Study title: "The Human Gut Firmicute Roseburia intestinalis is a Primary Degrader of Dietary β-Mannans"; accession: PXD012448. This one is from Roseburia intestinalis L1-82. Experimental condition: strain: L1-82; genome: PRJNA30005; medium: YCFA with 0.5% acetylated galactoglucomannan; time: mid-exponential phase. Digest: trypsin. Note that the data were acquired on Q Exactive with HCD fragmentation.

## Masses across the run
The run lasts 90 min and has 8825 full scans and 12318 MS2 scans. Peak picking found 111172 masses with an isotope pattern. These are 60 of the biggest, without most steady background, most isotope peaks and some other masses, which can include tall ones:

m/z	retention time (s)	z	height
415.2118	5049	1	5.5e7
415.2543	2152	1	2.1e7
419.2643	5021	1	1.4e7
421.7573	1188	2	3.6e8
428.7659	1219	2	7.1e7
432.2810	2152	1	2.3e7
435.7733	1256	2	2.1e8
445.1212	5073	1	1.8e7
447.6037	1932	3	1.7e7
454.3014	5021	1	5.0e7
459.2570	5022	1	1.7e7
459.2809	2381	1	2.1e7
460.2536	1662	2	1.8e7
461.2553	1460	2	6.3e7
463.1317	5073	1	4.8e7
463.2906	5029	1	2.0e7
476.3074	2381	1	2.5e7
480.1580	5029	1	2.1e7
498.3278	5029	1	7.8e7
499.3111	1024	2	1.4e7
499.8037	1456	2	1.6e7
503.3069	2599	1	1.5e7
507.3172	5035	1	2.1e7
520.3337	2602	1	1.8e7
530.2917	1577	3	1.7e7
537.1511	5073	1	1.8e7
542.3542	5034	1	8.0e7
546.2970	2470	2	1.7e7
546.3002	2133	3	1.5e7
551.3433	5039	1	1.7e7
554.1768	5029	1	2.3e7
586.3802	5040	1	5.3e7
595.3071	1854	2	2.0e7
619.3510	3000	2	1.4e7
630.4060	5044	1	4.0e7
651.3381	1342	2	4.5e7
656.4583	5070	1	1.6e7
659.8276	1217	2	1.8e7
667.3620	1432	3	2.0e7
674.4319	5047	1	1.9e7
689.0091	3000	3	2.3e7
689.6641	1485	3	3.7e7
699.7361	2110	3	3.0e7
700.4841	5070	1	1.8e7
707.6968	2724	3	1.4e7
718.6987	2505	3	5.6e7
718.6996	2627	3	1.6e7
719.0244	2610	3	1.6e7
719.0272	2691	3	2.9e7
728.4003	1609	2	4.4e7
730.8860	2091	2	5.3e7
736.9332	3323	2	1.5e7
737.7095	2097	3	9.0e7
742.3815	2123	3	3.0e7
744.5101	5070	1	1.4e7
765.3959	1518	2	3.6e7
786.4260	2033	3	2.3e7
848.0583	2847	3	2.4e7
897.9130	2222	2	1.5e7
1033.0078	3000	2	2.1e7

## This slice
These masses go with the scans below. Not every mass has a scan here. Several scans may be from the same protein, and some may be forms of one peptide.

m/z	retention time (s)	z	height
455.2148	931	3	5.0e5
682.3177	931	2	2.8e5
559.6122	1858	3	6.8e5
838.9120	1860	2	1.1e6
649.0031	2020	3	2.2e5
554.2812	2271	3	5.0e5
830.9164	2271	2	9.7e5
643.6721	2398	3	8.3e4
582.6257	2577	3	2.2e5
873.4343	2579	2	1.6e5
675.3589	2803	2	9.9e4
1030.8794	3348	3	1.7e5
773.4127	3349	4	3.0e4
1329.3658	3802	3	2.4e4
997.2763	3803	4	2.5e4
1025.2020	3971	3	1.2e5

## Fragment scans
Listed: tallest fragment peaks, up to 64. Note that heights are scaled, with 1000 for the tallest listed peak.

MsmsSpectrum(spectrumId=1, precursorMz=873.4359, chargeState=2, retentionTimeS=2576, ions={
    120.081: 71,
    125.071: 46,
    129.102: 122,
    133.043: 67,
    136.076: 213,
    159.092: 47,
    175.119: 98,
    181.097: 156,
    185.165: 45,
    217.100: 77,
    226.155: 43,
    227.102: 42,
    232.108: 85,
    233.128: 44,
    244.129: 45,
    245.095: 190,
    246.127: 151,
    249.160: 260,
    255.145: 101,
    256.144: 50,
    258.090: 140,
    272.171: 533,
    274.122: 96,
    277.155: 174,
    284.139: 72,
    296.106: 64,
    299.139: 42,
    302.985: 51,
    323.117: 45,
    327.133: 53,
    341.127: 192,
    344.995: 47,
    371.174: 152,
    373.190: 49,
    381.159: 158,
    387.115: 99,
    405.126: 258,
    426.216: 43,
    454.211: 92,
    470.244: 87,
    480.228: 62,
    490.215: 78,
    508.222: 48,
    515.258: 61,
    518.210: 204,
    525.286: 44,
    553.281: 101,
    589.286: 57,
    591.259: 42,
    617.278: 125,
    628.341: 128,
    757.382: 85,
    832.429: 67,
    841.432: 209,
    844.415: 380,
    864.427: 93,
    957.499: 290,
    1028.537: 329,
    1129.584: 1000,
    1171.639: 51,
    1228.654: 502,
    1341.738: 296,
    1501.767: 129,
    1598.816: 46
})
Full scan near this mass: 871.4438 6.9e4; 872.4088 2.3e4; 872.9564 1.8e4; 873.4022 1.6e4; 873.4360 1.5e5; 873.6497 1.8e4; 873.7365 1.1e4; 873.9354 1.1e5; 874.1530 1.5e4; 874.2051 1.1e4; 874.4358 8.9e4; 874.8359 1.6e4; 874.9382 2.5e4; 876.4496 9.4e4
Matches:
  M[+15.9949]PC[+57.0215]LVTALSELNEPR	99%
Assignments: immonium C(cam) at 133.04, y1 at 175.12, b2-CH4SO at 181.10, a2 at 217.10, internal-EP at 227.10, b2 at 245.10, internal-C[+57.0215]L-CO at 246.13, y2-NH3 at 255.15, internal-PC[+57.0215] at 258.09, y2 at 272.17, internal-C[+57.0215]L at 274.12, b3-CH4SO at 341.13, internal-PC[+57.0215]L at 371.17, internal-C[+57.0215]LV at 373.19, b3-H2O at 387.12, b3 at 405.13, b4-CH4SO at 454.21, y8-H2O++ at 470.24, a4 at 490.22, y4 at 515.26, b4 at 518.21, b5-CH4SO at 553.28, a5 at 589.29, b5 at 617.28, y5 at 628.34, y6 at 757.38, prec-CH4SO++ at 841.43, y7 at 844.42, prec-H2O++ at 864.43, y8 at 957.50, y9 at 1028.54, y10 at 1129.58, y11 at 1228.65, y12 at 1341.74, y13 at 1501.77, y14 at 1598.82

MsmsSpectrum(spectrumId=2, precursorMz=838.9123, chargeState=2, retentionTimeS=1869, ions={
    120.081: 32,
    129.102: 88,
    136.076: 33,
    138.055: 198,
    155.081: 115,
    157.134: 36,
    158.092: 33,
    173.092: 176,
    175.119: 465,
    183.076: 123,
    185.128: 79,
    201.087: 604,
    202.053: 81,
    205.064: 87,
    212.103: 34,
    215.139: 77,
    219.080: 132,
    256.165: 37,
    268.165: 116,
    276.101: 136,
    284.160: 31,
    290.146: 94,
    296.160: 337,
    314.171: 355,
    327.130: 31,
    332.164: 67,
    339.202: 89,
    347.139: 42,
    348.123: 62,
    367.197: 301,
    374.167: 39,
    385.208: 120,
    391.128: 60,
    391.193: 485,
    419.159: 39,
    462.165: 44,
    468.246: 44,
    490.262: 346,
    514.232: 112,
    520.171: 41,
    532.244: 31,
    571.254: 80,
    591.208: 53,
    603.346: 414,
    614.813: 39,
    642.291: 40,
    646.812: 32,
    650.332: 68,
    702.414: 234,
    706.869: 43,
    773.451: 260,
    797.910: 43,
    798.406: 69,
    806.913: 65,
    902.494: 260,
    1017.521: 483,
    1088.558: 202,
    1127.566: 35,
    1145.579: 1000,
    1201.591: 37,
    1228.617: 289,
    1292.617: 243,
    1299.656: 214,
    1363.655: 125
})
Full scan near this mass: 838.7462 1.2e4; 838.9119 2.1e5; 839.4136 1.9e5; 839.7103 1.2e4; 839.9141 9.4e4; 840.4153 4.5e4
Matches:
  EALAM[+15.9949]GADEAVLVTDR	99%
Assignments: internal-AL-CO at 157.13, y1-NH3 at 158.09, a2 at 173.09, y1 at 175.12, b2-H2O at 183.08, internal-AL at 185.13, b2 at 201.09, internal-M[+15.9949]G at 205.06, internal-AM[+15.9949] at 219.08, internal-ALA at 256.17, internal-AM[+15.9949]G at 276.10, y2 at 290.15, b3-H2O at 296.16, b3 at 314.17, internal-LAM[+15.9949] at 332.16, internal-AM[+15.9949]GA at 347.14, b4-H2O at 367.20, y3-NH3 at 374.17, b4 at 385.21, internal-M[+15.9949]GAD at 391.13, y3 at 391.19, b5-CH4SO at 468.25, y4 at 490.26, b5-H2O at 514.23, b5 at 532.24, b6-H2O at 571.25, y5 at 603.35, y12-CH4SO++ at 614.81, b7-H2O at 642.29, y12++ at 646.81, y6 at 702.41, y7 at 773.45, prec-CH4SO++ at 806.91, y8 at 902.49, y9 at 1017.52, y10 at 1088.56, y11-H2O at 1127.57, y11 at 1145.58, y12-CH4SO at 1228.62, y12 at 1292.62, y13-CH4SO at 1299.66, y13 at 1363.66

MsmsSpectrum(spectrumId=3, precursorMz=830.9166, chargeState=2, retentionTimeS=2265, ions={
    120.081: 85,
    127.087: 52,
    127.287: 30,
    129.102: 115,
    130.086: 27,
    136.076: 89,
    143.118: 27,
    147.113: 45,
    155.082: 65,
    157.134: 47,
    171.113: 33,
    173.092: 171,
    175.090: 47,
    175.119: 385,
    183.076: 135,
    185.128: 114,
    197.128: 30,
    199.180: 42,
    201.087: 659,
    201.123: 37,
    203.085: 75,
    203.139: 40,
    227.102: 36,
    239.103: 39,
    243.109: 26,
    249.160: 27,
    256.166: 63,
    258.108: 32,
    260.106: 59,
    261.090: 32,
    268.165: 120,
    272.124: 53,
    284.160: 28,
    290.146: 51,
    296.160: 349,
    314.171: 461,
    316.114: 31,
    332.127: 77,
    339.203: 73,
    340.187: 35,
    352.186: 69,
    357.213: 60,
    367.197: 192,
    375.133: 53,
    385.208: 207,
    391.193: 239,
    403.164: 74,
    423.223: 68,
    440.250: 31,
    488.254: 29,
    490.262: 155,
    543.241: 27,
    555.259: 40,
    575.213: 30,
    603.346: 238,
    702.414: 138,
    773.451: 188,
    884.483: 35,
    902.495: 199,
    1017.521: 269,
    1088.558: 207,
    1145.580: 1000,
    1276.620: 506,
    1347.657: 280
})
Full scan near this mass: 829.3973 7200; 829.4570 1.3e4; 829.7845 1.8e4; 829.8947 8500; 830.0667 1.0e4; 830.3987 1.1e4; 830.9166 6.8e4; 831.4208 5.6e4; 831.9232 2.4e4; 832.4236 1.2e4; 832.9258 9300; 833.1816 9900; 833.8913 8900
Compared with scan 2, the neutral mass is about 15.99 Da lighter. Shared peaks include that scan's y4, y5, y6, y7, y8, y9, y10 and y11. Moved by the same mass: scan 2's y12 to 1276.62, y13 to 1347.66.
Matches:
  EALAMGADEAVLVTDR	99%
Assignments: internal-AV-CO at 143.12, internal-AL-CO at 157.13, internal-AV at 171.11, a2 at 173.09, internal-AM-CO at 175.09, y1 at 175.12, b2-H2O at 183.08, internal-AL at 185.13, b2 at 201.09, internal-VT at 201.12, internal-AM at 203.09, internal-ALA at 256.17, internal-AMG at 260.11, y2 at 290.15, b3-H2O at 296.16, b3 at 314.17, internal-ADE at 316.11, a4 at 357.21, b4-H2O at 367.20, internal-MGAD at 375.13, b4 at 385.21, y3 at 391.19, y4 at 490.26, b6-H2O at 555.26, y5 at 603.35, y6 at 702.41, y7 at 773.45, y8-H2O at 884.48, y8 at 902.50, y9 at 1017.52, y10 at 1088.56, y11 at 1145.58, y12 at 1276.62, y13 at 1347.66

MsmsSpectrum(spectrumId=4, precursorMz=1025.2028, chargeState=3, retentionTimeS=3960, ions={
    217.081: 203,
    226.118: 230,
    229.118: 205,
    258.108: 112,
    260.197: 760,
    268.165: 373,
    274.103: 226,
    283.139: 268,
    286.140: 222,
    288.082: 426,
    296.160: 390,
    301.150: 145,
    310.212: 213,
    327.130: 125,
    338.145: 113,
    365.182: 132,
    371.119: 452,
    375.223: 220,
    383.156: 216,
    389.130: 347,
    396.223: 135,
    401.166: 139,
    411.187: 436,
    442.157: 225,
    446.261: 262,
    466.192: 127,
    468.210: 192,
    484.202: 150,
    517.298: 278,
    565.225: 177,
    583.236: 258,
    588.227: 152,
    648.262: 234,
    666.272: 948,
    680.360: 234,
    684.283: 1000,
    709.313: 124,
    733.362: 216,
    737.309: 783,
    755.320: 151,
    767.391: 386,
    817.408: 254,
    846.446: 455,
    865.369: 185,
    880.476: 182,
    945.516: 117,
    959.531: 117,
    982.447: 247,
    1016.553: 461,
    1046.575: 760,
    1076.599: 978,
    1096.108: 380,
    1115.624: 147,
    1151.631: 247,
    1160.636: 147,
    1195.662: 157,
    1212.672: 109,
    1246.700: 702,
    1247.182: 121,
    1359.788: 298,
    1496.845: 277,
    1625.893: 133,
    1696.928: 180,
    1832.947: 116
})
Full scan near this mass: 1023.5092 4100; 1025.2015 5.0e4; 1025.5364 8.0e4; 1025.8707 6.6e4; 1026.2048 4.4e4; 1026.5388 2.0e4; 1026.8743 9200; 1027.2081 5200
Matches:
  [-17.0265]-QAIDGDTAQVGPQIAEHLGLPVISYAADIK	99%
Assignments: internal-DT at 217.08, internal-PQ at 226.12, internal-ID at 229.12, internal-AAD at 258.11, y2 at 260.20, a3 at 268.17, internal-GDT at 274.10, internal-GPQ at 283.14, internal-IDG at 286.14, internal-DGD at 288.08, b3 at 296.16, internal-TAQ at 301.15, internal-LPV at 310.21, internal-AEH at 338.15, y3 at 375.22, internal-DGDT at 389.13, internal-GPQI at 396.22, internal-IDGD at 401.17, b4 at 411.19, y4 at 446.26, b5 at 468.21, y5 at 517.30, b6-H2O at 565.23, b6 at 583.24, b7-H2O at 666.27, y6 at 680.36, b7 at 684.28, b8-H2O at 737.31, b8 at 755.32, y7 at 767.39, b9-H2O at 865.37, y8 at 880.48, b10 at 982.45, y20++ at 1046.58, y10 at 1076.60, y21++ at 1096.11, y22-NH3++ at 1151.63, y23++ at 1195.66, y12 at 1246.70, y13 at 1359.79, y14 at 1496.85, y15 at 1625.89, y16 at 1696.93

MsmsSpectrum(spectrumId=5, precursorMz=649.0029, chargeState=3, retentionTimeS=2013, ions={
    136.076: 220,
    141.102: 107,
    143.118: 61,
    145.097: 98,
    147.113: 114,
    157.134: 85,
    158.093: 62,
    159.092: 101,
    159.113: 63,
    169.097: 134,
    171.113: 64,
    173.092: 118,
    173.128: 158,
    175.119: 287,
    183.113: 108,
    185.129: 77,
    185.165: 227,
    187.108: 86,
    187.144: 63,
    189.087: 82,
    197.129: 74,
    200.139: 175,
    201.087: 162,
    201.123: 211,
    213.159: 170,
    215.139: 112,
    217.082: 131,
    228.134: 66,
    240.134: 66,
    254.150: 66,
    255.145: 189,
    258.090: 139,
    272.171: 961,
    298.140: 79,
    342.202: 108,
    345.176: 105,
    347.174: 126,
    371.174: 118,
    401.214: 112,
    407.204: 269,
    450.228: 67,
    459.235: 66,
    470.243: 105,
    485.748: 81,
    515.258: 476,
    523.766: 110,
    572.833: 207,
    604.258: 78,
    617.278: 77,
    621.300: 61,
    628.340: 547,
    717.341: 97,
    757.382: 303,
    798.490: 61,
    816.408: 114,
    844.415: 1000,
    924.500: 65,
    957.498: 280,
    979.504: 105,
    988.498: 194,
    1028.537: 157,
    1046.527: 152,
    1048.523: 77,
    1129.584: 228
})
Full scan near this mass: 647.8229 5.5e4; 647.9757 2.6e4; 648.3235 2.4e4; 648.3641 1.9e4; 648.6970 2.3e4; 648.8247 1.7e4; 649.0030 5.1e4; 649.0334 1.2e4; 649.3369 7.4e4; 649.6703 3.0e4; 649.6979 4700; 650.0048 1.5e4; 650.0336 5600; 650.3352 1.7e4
Compared with scan 1, the neutral mass is about 199.13 Da heavier. Shared peaks include scan 1's y2, y4, y5, y6, y7, y8, y9 and y10. Moved by the same mass: scan 1's b3 to 604.26 (b5 here), b4 to 717.34 (b6 here), b5 to 816.41 (b7 here).
Matches:
  AKM[+15.9949]PC[+57.0215]LVTALSELNEPR	99%
Assignments: internal-TA-CO at 145.10, internal-AL-CO at 157.13, y1-NH3 at 158.09, internal-TA at 173.09, internal-VT-CO at 173.13, y1 at 175.12, b2-NH3 at 183.11, internal-AL at 185.13, internal-LV-CO at 185.17, internal-SE-CO at 189.09, b2 at 200.14, internal-VT at 201.12, internal-LV at 213.16, internal-SE at 217.08, internal-LN at 228.13, y2-NH3 at 255.15, internal-PC[+57.0215] at 258.09, y2 at 272.17, b3 at 347.17, internal-PC[+57.0215]L at 371.17, y3 at 401.21, b8-H2O++ at 450.23, b8++ at 459.24, y8-H2O++ at 470.24, b9-H2O++ at 485.75, y4 at 515.26, b5 at 604.26, y5 at 628.34, b6 at 717.34, y6 at 757.38, b7 at 816.41, y7 at 844.42, b9-CH4SO at 924.50, y8 at 957.50, b9 at 988.50, y9 at 1028.54, y10 at 1129.58

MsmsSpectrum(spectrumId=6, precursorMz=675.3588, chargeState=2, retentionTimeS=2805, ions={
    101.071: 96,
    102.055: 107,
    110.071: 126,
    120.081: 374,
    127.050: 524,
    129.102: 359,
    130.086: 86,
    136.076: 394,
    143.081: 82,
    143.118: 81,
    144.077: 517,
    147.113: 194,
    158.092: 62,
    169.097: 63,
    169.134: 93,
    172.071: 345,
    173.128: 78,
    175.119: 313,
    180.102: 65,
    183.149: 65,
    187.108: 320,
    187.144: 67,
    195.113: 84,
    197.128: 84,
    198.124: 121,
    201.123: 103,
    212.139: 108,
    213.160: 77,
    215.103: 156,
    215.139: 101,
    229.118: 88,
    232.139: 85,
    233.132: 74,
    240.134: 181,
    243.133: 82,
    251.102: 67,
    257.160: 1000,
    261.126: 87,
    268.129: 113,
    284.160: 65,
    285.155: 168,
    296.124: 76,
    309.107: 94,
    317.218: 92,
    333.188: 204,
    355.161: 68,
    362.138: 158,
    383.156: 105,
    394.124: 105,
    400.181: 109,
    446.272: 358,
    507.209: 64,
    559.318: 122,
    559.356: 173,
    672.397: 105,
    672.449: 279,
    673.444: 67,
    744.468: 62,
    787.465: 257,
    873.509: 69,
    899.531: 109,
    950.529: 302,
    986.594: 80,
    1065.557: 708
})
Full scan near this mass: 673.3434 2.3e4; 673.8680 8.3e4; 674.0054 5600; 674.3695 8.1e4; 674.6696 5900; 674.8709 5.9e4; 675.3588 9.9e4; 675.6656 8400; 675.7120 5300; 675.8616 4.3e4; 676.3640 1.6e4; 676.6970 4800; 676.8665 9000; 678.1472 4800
Matches:
  [+57.0215]-NLDYDLIITGR	80%
Assignments: immonium Y at 136.08, a1 at 144.08, y1-NH3 at 158.09, b1 at 172.07, y1 at 175.12, internal-IT-CO at 187.14, internal-IT-H2O at 197.13, internal-LD-CO at 201.12, internal-IT at 215.14, internal-LD at 229.12, y2 at 232.14, a2 at 257.16, b2-NH3 at 268.13, b2 at 285.16, y3 at 333.19, b3-NH3 at 383.16, internal-DYD at 394.12, b3 at 400.18, y4 at 446.27, internal-LDYD at 507.21, y5 at 559.36, y7 at 787.47, y8 at 950.53, y9 at 1065.56

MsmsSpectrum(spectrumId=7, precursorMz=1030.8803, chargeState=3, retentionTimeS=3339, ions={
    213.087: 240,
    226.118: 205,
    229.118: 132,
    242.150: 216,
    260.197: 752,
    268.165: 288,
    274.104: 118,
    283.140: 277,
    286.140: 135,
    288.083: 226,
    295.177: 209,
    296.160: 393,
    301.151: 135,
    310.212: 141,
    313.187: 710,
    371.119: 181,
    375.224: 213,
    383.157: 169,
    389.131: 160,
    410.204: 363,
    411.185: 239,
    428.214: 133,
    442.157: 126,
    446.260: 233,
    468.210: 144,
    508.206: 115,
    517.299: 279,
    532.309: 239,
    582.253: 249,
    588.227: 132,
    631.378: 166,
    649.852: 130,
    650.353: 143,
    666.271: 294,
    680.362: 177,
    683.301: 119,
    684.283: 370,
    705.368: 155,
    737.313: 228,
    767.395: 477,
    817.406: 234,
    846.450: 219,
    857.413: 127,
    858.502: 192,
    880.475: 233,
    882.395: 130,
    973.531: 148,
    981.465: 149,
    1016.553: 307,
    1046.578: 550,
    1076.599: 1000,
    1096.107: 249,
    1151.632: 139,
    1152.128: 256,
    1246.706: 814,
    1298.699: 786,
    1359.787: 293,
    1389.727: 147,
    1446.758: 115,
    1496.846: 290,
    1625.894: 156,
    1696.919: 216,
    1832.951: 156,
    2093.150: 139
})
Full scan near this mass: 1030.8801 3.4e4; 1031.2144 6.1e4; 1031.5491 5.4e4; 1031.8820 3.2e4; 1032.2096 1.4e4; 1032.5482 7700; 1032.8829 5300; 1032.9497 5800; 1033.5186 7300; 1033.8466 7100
Against scan 4, the neutral mass is about 17.03 Da heavier. The peaks in common include that scan's y10, y12, y13, y14, y15, y16, y20++ and y21++. Shifted by that mass: that scan's b3 to 313.19, b4 to 428.21.
Matches:
  QAIDGDTAQVGPQIAEHLGLPVISYAADIK	99%
Assignments: internal-PQ at 226.12, internal-ID at 229.12, internal-QI at 242.15, y2 at 260.20, internal-GLP at 268.17, internal-GDT at 274.10, internal-GPQ at 283.14, internal-IDG at 286.14, internal-DGD at 288.08, b3-H2O at 295.18, b3-NH3 at 296.16, internal-TAQ at 301.15, internal-LPV at 310.21, b3 at 313.19, y3 at 375.22, internal-DGDT at 389.13, b4-H2O at 410.20, b4-NH3 at 411.19, b4 at 428.21, y4 at 446.26, b5-NH3 at 468.21, y5 at 517.30, b6-H2O at 582.25, y6 at 680.36, b7-H2O at 683.30, b7-NH3 at 684.28, y7 at 767.40, b17-H2O++ at 857.41, y8 at 880.48, b9-H2O at 882.40, b10-H2O at 981.47, y20++ at 1046.58, y10 at 1076.60, y21++ at 1096.11, y22-NH3++ at 1151.63, y22-NH3++ M+1 at 1152.13, y12 at 1246.71, y13 at 1359.79, y27++ at 1389.73, y14 at 1496.85, y15 at 1625.89, y16 at 1696.92

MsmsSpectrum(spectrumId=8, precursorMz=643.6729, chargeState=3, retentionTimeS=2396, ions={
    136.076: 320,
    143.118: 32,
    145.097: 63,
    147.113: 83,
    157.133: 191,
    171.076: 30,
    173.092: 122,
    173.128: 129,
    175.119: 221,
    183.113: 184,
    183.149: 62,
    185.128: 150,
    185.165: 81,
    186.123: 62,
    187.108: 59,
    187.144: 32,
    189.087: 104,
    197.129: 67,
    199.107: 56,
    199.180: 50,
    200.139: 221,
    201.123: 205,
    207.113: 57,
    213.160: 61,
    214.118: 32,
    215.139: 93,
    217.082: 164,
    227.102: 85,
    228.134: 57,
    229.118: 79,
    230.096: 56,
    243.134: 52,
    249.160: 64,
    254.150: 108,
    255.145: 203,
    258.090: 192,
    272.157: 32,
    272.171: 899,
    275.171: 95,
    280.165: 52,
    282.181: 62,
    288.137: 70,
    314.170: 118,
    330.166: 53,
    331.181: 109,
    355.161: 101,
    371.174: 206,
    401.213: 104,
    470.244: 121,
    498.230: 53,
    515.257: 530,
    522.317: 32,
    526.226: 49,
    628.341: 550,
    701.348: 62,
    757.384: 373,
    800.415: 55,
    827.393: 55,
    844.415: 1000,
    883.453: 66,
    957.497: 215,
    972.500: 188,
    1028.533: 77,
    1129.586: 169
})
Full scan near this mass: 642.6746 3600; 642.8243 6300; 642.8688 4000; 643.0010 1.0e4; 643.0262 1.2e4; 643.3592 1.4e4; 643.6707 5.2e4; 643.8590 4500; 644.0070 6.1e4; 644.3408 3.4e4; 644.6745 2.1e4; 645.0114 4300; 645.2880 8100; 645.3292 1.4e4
Compared with scan 5, the neutral mass is about 15.99 Da lighter. Shared peaks include scan 5's y3, y4, y5, y6, y7, y8, y9 and y10. Moved by the same mass: that scan's b3 to 331.18, b6 to 701.35, b7 to 800.42, b9 to 972.50.
Matches:
  AKMPC[+57.0215]LVTALSELNEPR	99%
Assignments: internal-TA-CO at 145.10, internal-AL-CO at 157.13, internal-TA at 173.09, internal-VT-CO at 173.13, y1 at 175.12, b2-NH3 at 183.11, internal-AL at 185.13, internal-LV-CO at 185.17, internal-SE-CO at 189.09, internal-EP-CO at 199.11, b2 at 200.14, internal-VT at 201.12, internal-LV at 213.16, internal-EL-CO at 215.14, internal-SE at 217.08, internal-EP at 227.10, internal-LN at 228.13, internal-PC[+57.0215]-CO at 230.10, internal-EL at 243.13, y2-NH3 at 255.15, internal-PC[+57.0215] at 258.09, y2 at 272.17, internal-LSE at 330.17, b3 at 331.18, internal-PC[+57.0215]L at 371.17, y3 at 401.21, y8-H2O++ at 470.24, y4-NH3 at 498.23, y4 at 515.26, y5 at 628.34, b6 at 701.35, y6 at 757.38, b7 at 800.42, y7-NH3 at 827.39, y7 at 844.42, b8-H2O at 883.45, y8 at 957.50, b9 at 972.50, y9 at 1028.53, y10 at 1129.59

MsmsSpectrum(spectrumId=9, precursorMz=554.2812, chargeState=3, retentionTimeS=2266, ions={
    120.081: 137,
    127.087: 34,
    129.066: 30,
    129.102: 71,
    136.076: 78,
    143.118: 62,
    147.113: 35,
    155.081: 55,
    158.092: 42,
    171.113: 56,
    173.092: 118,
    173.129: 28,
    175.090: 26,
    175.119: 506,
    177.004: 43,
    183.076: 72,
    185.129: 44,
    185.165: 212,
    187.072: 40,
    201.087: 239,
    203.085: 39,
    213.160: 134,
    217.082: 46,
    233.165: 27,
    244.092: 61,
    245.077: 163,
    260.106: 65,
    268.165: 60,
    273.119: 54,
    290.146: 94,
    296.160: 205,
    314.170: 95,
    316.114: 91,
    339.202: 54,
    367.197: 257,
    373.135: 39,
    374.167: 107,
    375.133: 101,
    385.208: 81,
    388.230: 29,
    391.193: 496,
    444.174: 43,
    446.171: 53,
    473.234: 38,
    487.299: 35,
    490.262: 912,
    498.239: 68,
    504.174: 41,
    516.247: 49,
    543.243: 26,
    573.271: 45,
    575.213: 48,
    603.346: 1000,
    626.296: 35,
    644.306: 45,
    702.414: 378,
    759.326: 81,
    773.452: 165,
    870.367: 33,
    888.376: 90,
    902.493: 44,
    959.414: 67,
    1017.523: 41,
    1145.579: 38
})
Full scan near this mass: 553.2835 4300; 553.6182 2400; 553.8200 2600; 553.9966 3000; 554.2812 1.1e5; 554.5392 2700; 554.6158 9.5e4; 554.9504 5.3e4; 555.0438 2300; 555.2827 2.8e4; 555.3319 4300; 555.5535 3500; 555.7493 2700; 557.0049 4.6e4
Same neutral mass as scan 3, in a different charge state and at about the same time. The peaks in common include that scan's y3, y4, y5, y6, y7, y8, y9 and y11.
Matches:
  EALAMGADEAVLVTDR	99%
Assignments: internal-GA at 129.07, internal-AV-CO at 143.12, y1-NH3 at 158.09, internal-AV at 171.11, a2 at 173.09, internal-AM-CO at 175.09, y1 at 175.12, b2-H2O at 183.08, internal-AL at 185.13, internal-VL-CO at 185.17, internal-AD at 187.07, b2 at 201.09, internal-AM at 203.09, internal-VL at 213.16, internal-TD at 217.08, internal-GAD at 244.09, internal-DE at 245.08, internal-AMG at 260.11, y2-NH3 at 273.12, y2 at 290.15, b3-H2O at 296.16, b3 at 314.17, internal-ADE at 316.11, b4-H2O at 367.20, internal-GADE at 373.14, y3-NH3 at 374.17, internal-MGAD at 375.13, b4 at 385.21, y3 at 391.19, y4-NH3 at 473.23, y4 at 490.26, b5-H2O at 498.24, b5 at 516.25, b6 at 573.27, y5 at 603.35, b7-H2O at 626.30, b7 at 644.31, y6 at 702.41, b8 at 759.33, y7 at 773.45, b9-H2O at 870.37, b9 at 888.38, y8 at 902.49, b10 at 959.41, y9 at 1017.52, y11 at 1145.58

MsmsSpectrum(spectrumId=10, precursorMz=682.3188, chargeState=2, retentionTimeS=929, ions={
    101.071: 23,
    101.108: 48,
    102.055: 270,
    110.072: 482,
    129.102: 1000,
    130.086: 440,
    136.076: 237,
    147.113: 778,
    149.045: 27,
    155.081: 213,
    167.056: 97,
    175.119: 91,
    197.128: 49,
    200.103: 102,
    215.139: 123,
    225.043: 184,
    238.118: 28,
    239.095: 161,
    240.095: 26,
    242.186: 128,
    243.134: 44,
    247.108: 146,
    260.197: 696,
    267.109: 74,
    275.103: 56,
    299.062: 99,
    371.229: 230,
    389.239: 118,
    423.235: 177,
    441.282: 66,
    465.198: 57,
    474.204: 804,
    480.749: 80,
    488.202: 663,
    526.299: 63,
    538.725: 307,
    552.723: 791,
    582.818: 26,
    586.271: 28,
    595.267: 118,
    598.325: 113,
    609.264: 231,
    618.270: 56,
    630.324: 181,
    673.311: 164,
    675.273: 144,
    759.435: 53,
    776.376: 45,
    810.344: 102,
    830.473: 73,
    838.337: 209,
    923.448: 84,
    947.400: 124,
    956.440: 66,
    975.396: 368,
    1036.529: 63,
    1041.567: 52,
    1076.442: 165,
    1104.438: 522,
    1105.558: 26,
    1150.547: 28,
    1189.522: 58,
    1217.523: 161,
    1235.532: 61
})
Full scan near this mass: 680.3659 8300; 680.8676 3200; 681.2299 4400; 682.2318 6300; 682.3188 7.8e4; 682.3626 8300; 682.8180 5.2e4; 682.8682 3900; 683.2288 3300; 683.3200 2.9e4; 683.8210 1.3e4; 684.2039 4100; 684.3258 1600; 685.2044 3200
Matches:
  [-17.0265]-QYEDRYHELK	99%
Assignments: immonium Q at 101.07, immonium K at 101.11, immonium E at 102.06, immonium H at 110.07, y1-H2O at 129.10, y1-NH3 at 130.09, immonium Y at 136.08, y1 at 147.11, internal-EL-CO at 215.14, y2-H2O at 242.19, internal-EL at 243.13, a2 at 247.11, y2 at 260.20, internal-HE at 267.11, b2 at 275.10, y3-H2O at 371.23, y3 at 389.24, y6++ at 423.24, y7++ at 480.75, b7++ at 488.20, y4 at 526.30, b8++ at 552.72, internal-RYHE at 586.27, b9++ at 609.26, prec-H2O++ at 673.31, b5 at 675.27, a6 at 810.34, b6 at 838.34, a7 at 947.40, b7 at 975.40, a8 at 1076.44, b8 at 1104.44, a9 at 1189.52, b9 at 1217.52

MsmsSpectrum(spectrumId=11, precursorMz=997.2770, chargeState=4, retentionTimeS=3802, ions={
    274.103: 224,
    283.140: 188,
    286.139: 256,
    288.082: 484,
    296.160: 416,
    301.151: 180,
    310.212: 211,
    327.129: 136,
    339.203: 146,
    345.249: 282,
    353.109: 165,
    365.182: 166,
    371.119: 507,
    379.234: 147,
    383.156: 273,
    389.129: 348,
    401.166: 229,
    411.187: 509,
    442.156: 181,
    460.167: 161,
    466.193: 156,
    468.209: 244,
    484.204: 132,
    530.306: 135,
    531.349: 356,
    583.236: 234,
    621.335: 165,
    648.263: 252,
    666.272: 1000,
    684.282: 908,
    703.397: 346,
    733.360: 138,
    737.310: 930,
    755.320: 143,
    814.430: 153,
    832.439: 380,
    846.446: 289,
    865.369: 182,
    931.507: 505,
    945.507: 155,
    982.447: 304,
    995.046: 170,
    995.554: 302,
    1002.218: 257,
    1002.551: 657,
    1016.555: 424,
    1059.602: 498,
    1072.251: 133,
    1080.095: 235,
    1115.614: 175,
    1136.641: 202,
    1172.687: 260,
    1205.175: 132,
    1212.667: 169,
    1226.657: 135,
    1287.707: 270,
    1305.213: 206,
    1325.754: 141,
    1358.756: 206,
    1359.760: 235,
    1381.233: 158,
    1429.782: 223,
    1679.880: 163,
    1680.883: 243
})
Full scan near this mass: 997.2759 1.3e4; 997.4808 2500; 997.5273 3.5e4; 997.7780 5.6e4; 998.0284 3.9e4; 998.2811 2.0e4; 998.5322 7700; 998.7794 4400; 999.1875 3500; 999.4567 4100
Relative to scan 4, this peptide measures about 912.49 Da heavier. Recurring here: scan 4's b3, b4, b5, b6, b7, b8 and b10. Shifted by that mass: scan 4's y2 to 1172.69 (y11 here), y3 to 1287.71 (y12 here), y4 to 1358.76 (y13 here), y5 to 1429.78 (y14 here), y7 to 1679.88 (y16 here).
Matches:
  [-17.0265]-QAIDGDTAQVGPQIAEHLGLPVISYAADIKVEGDSVVVK	99%
Assignments: internal-GDT at 274.10, internal-GPQ at 283.14, internal-IDG at 286.14, internal-DGD at 288.08, b3 at 296.16, internal-TAQ at 301.15, internal-LPV at 310.21, internal-PQI at 339.20, y3 at 345.25, internal-DGDT at 389.13, internal-IDGD at 401.17, b4 at 411.19, b5 at 468.21, y10++ at 530.31, y5 at 531.35, b6 at 583.24, b7-H2O at 666.27, b7 at 684.28, y7 at 703.40, b8-H2O at 737.31, b8 at 755.32, y8-H2O at 814.43, y8 at 832.44, b9-H2O at 865.37, y9 at 931.51, b10 at 982.45, y19++ at 995.05, y19++ M+1 at 995.55, y29+++ at 1002.22, y29+++ M+1 at 1002.55, y10 at 1059.60, y21++ at 1080.10, y22++ at 1136.64, y11 at 1172.69, y23++ at 1205.18, y12 at 1287.71, y25++ at 1305.21, y13 at 1358.76, y13 M+1 at 1359.76, y14 at 1429.78, y16 at 1679.88, y16 M+1 at 1680.88

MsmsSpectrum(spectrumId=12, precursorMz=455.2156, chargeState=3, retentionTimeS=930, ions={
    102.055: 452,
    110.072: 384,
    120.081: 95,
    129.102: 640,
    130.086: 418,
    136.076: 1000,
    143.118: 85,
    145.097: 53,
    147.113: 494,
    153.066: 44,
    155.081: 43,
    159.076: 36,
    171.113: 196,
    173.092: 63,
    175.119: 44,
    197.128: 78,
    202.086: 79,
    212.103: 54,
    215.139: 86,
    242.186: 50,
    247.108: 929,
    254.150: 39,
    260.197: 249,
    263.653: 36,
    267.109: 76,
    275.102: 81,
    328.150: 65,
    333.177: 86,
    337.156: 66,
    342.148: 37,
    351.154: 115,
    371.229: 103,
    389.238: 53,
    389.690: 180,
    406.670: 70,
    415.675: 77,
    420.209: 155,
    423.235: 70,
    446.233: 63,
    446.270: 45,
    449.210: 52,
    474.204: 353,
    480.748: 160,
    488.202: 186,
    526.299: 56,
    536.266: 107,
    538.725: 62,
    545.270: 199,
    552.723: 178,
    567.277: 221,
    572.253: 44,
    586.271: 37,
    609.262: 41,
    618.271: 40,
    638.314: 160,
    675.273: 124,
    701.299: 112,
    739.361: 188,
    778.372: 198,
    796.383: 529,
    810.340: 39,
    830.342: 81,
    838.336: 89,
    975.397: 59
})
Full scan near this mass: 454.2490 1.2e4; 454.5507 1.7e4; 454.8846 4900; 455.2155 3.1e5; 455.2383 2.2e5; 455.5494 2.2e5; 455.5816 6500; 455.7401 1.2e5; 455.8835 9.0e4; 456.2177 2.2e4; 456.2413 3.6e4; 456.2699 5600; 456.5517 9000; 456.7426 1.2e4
The same neutral mass as scan 10, in a different charge state and at about the same time. The peaks in common include scan 10's b8++, b9++, y1, y2, y3, y4, y6++ and y7++.
Matches:
  [-17.0265]-QYEDRYHELK	99%
Assignments: immonium E at 102.06, immonium H at 110.07, y1-H2O at 129.10, y1-NH3 at 130.09, immonium Y at 136.08, y1 at 147.11, y2-H2O at 242.19, a2 at 247.11, y2 at 260.20, y4++ at 263.65, internal-HE at 267.11, b2 at 275.10, y3-H2O at 371.23, y3 at 389.24, y6++ at 423.24, prec-H2O+++ at 449.21, y7++ at 480.75, b7++ at 488.20, y4 at 526.30, y8-H2O++ at 536.27, y8++ at 545.27, b8++ at 552.72, internal-DRYH at 572.25, internal-RYHE at 586.27, b9++ at 609.26, b5 at 675.27, a6 at 810.34, b6 at 838.34, b7 at 975.40

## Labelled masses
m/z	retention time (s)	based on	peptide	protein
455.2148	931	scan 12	[-17.0265]-QYEDRYHELK	carD
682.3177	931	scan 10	[-17.0265]-QYEDRYHELK	carD
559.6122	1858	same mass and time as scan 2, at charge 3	EALAM[+15.9949]GADEAVLVTDR	carD
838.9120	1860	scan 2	EALAM[+15.9949]GADEAVLVTDR	carD
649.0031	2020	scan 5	AKM[+15.9949]PC[+57.0215]LVTALSELNEPR	carD
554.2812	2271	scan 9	EALAMGADEAVLVTDR	carD
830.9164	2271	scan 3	EALAMGADEAVLVTDR	carD
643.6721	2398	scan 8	AKMPC[+57.0215]LVTALSELNEPR	carD
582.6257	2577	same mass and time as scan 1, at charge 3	M[+15.9949]PC[+57.0215]LVTALSELNEPR	carD
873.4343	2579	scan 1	M[+15.9949]PC[+57.0215]LVTALSELNEPR	carD
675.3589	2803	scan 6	[+57.0215]-NLDYDLIITGR (uncertain)	carD, if the peptide is right
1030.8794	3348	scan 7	QAIDGDTAQVGPQIAEHLGLPVISYAADIK	carD
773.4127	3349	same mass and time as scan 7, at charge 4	QAIDGDTAQVGPQIAEHLGLPVISYAADIK	carD
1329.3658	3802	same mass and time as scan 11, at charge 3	[-17.0265]-QAIDGDTAQVGPQIAEHLGLPVISYAADIKVEGDSVVVK	carD
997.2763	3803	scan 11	[-17.0265]-QAIDGDTAQVGPQIAEHLGLPVISYAADIKVEGDSVVVK	carD
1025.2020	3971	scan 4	[-17.0265]-QAIDGDTAQVGPQIAEHLGLPVISYAADIK	carD

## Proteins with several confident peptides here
- Scans 1, 2, 3, 4, 5, 7, 8, 9, 10, 11 and 12: 6 peptides of Electron transfer flavoprotein small subunit (carD, C7G574). These scans cover residues 72-87, 118-156 and 158-184 of its 260 residues. Scan 6 may belong here too.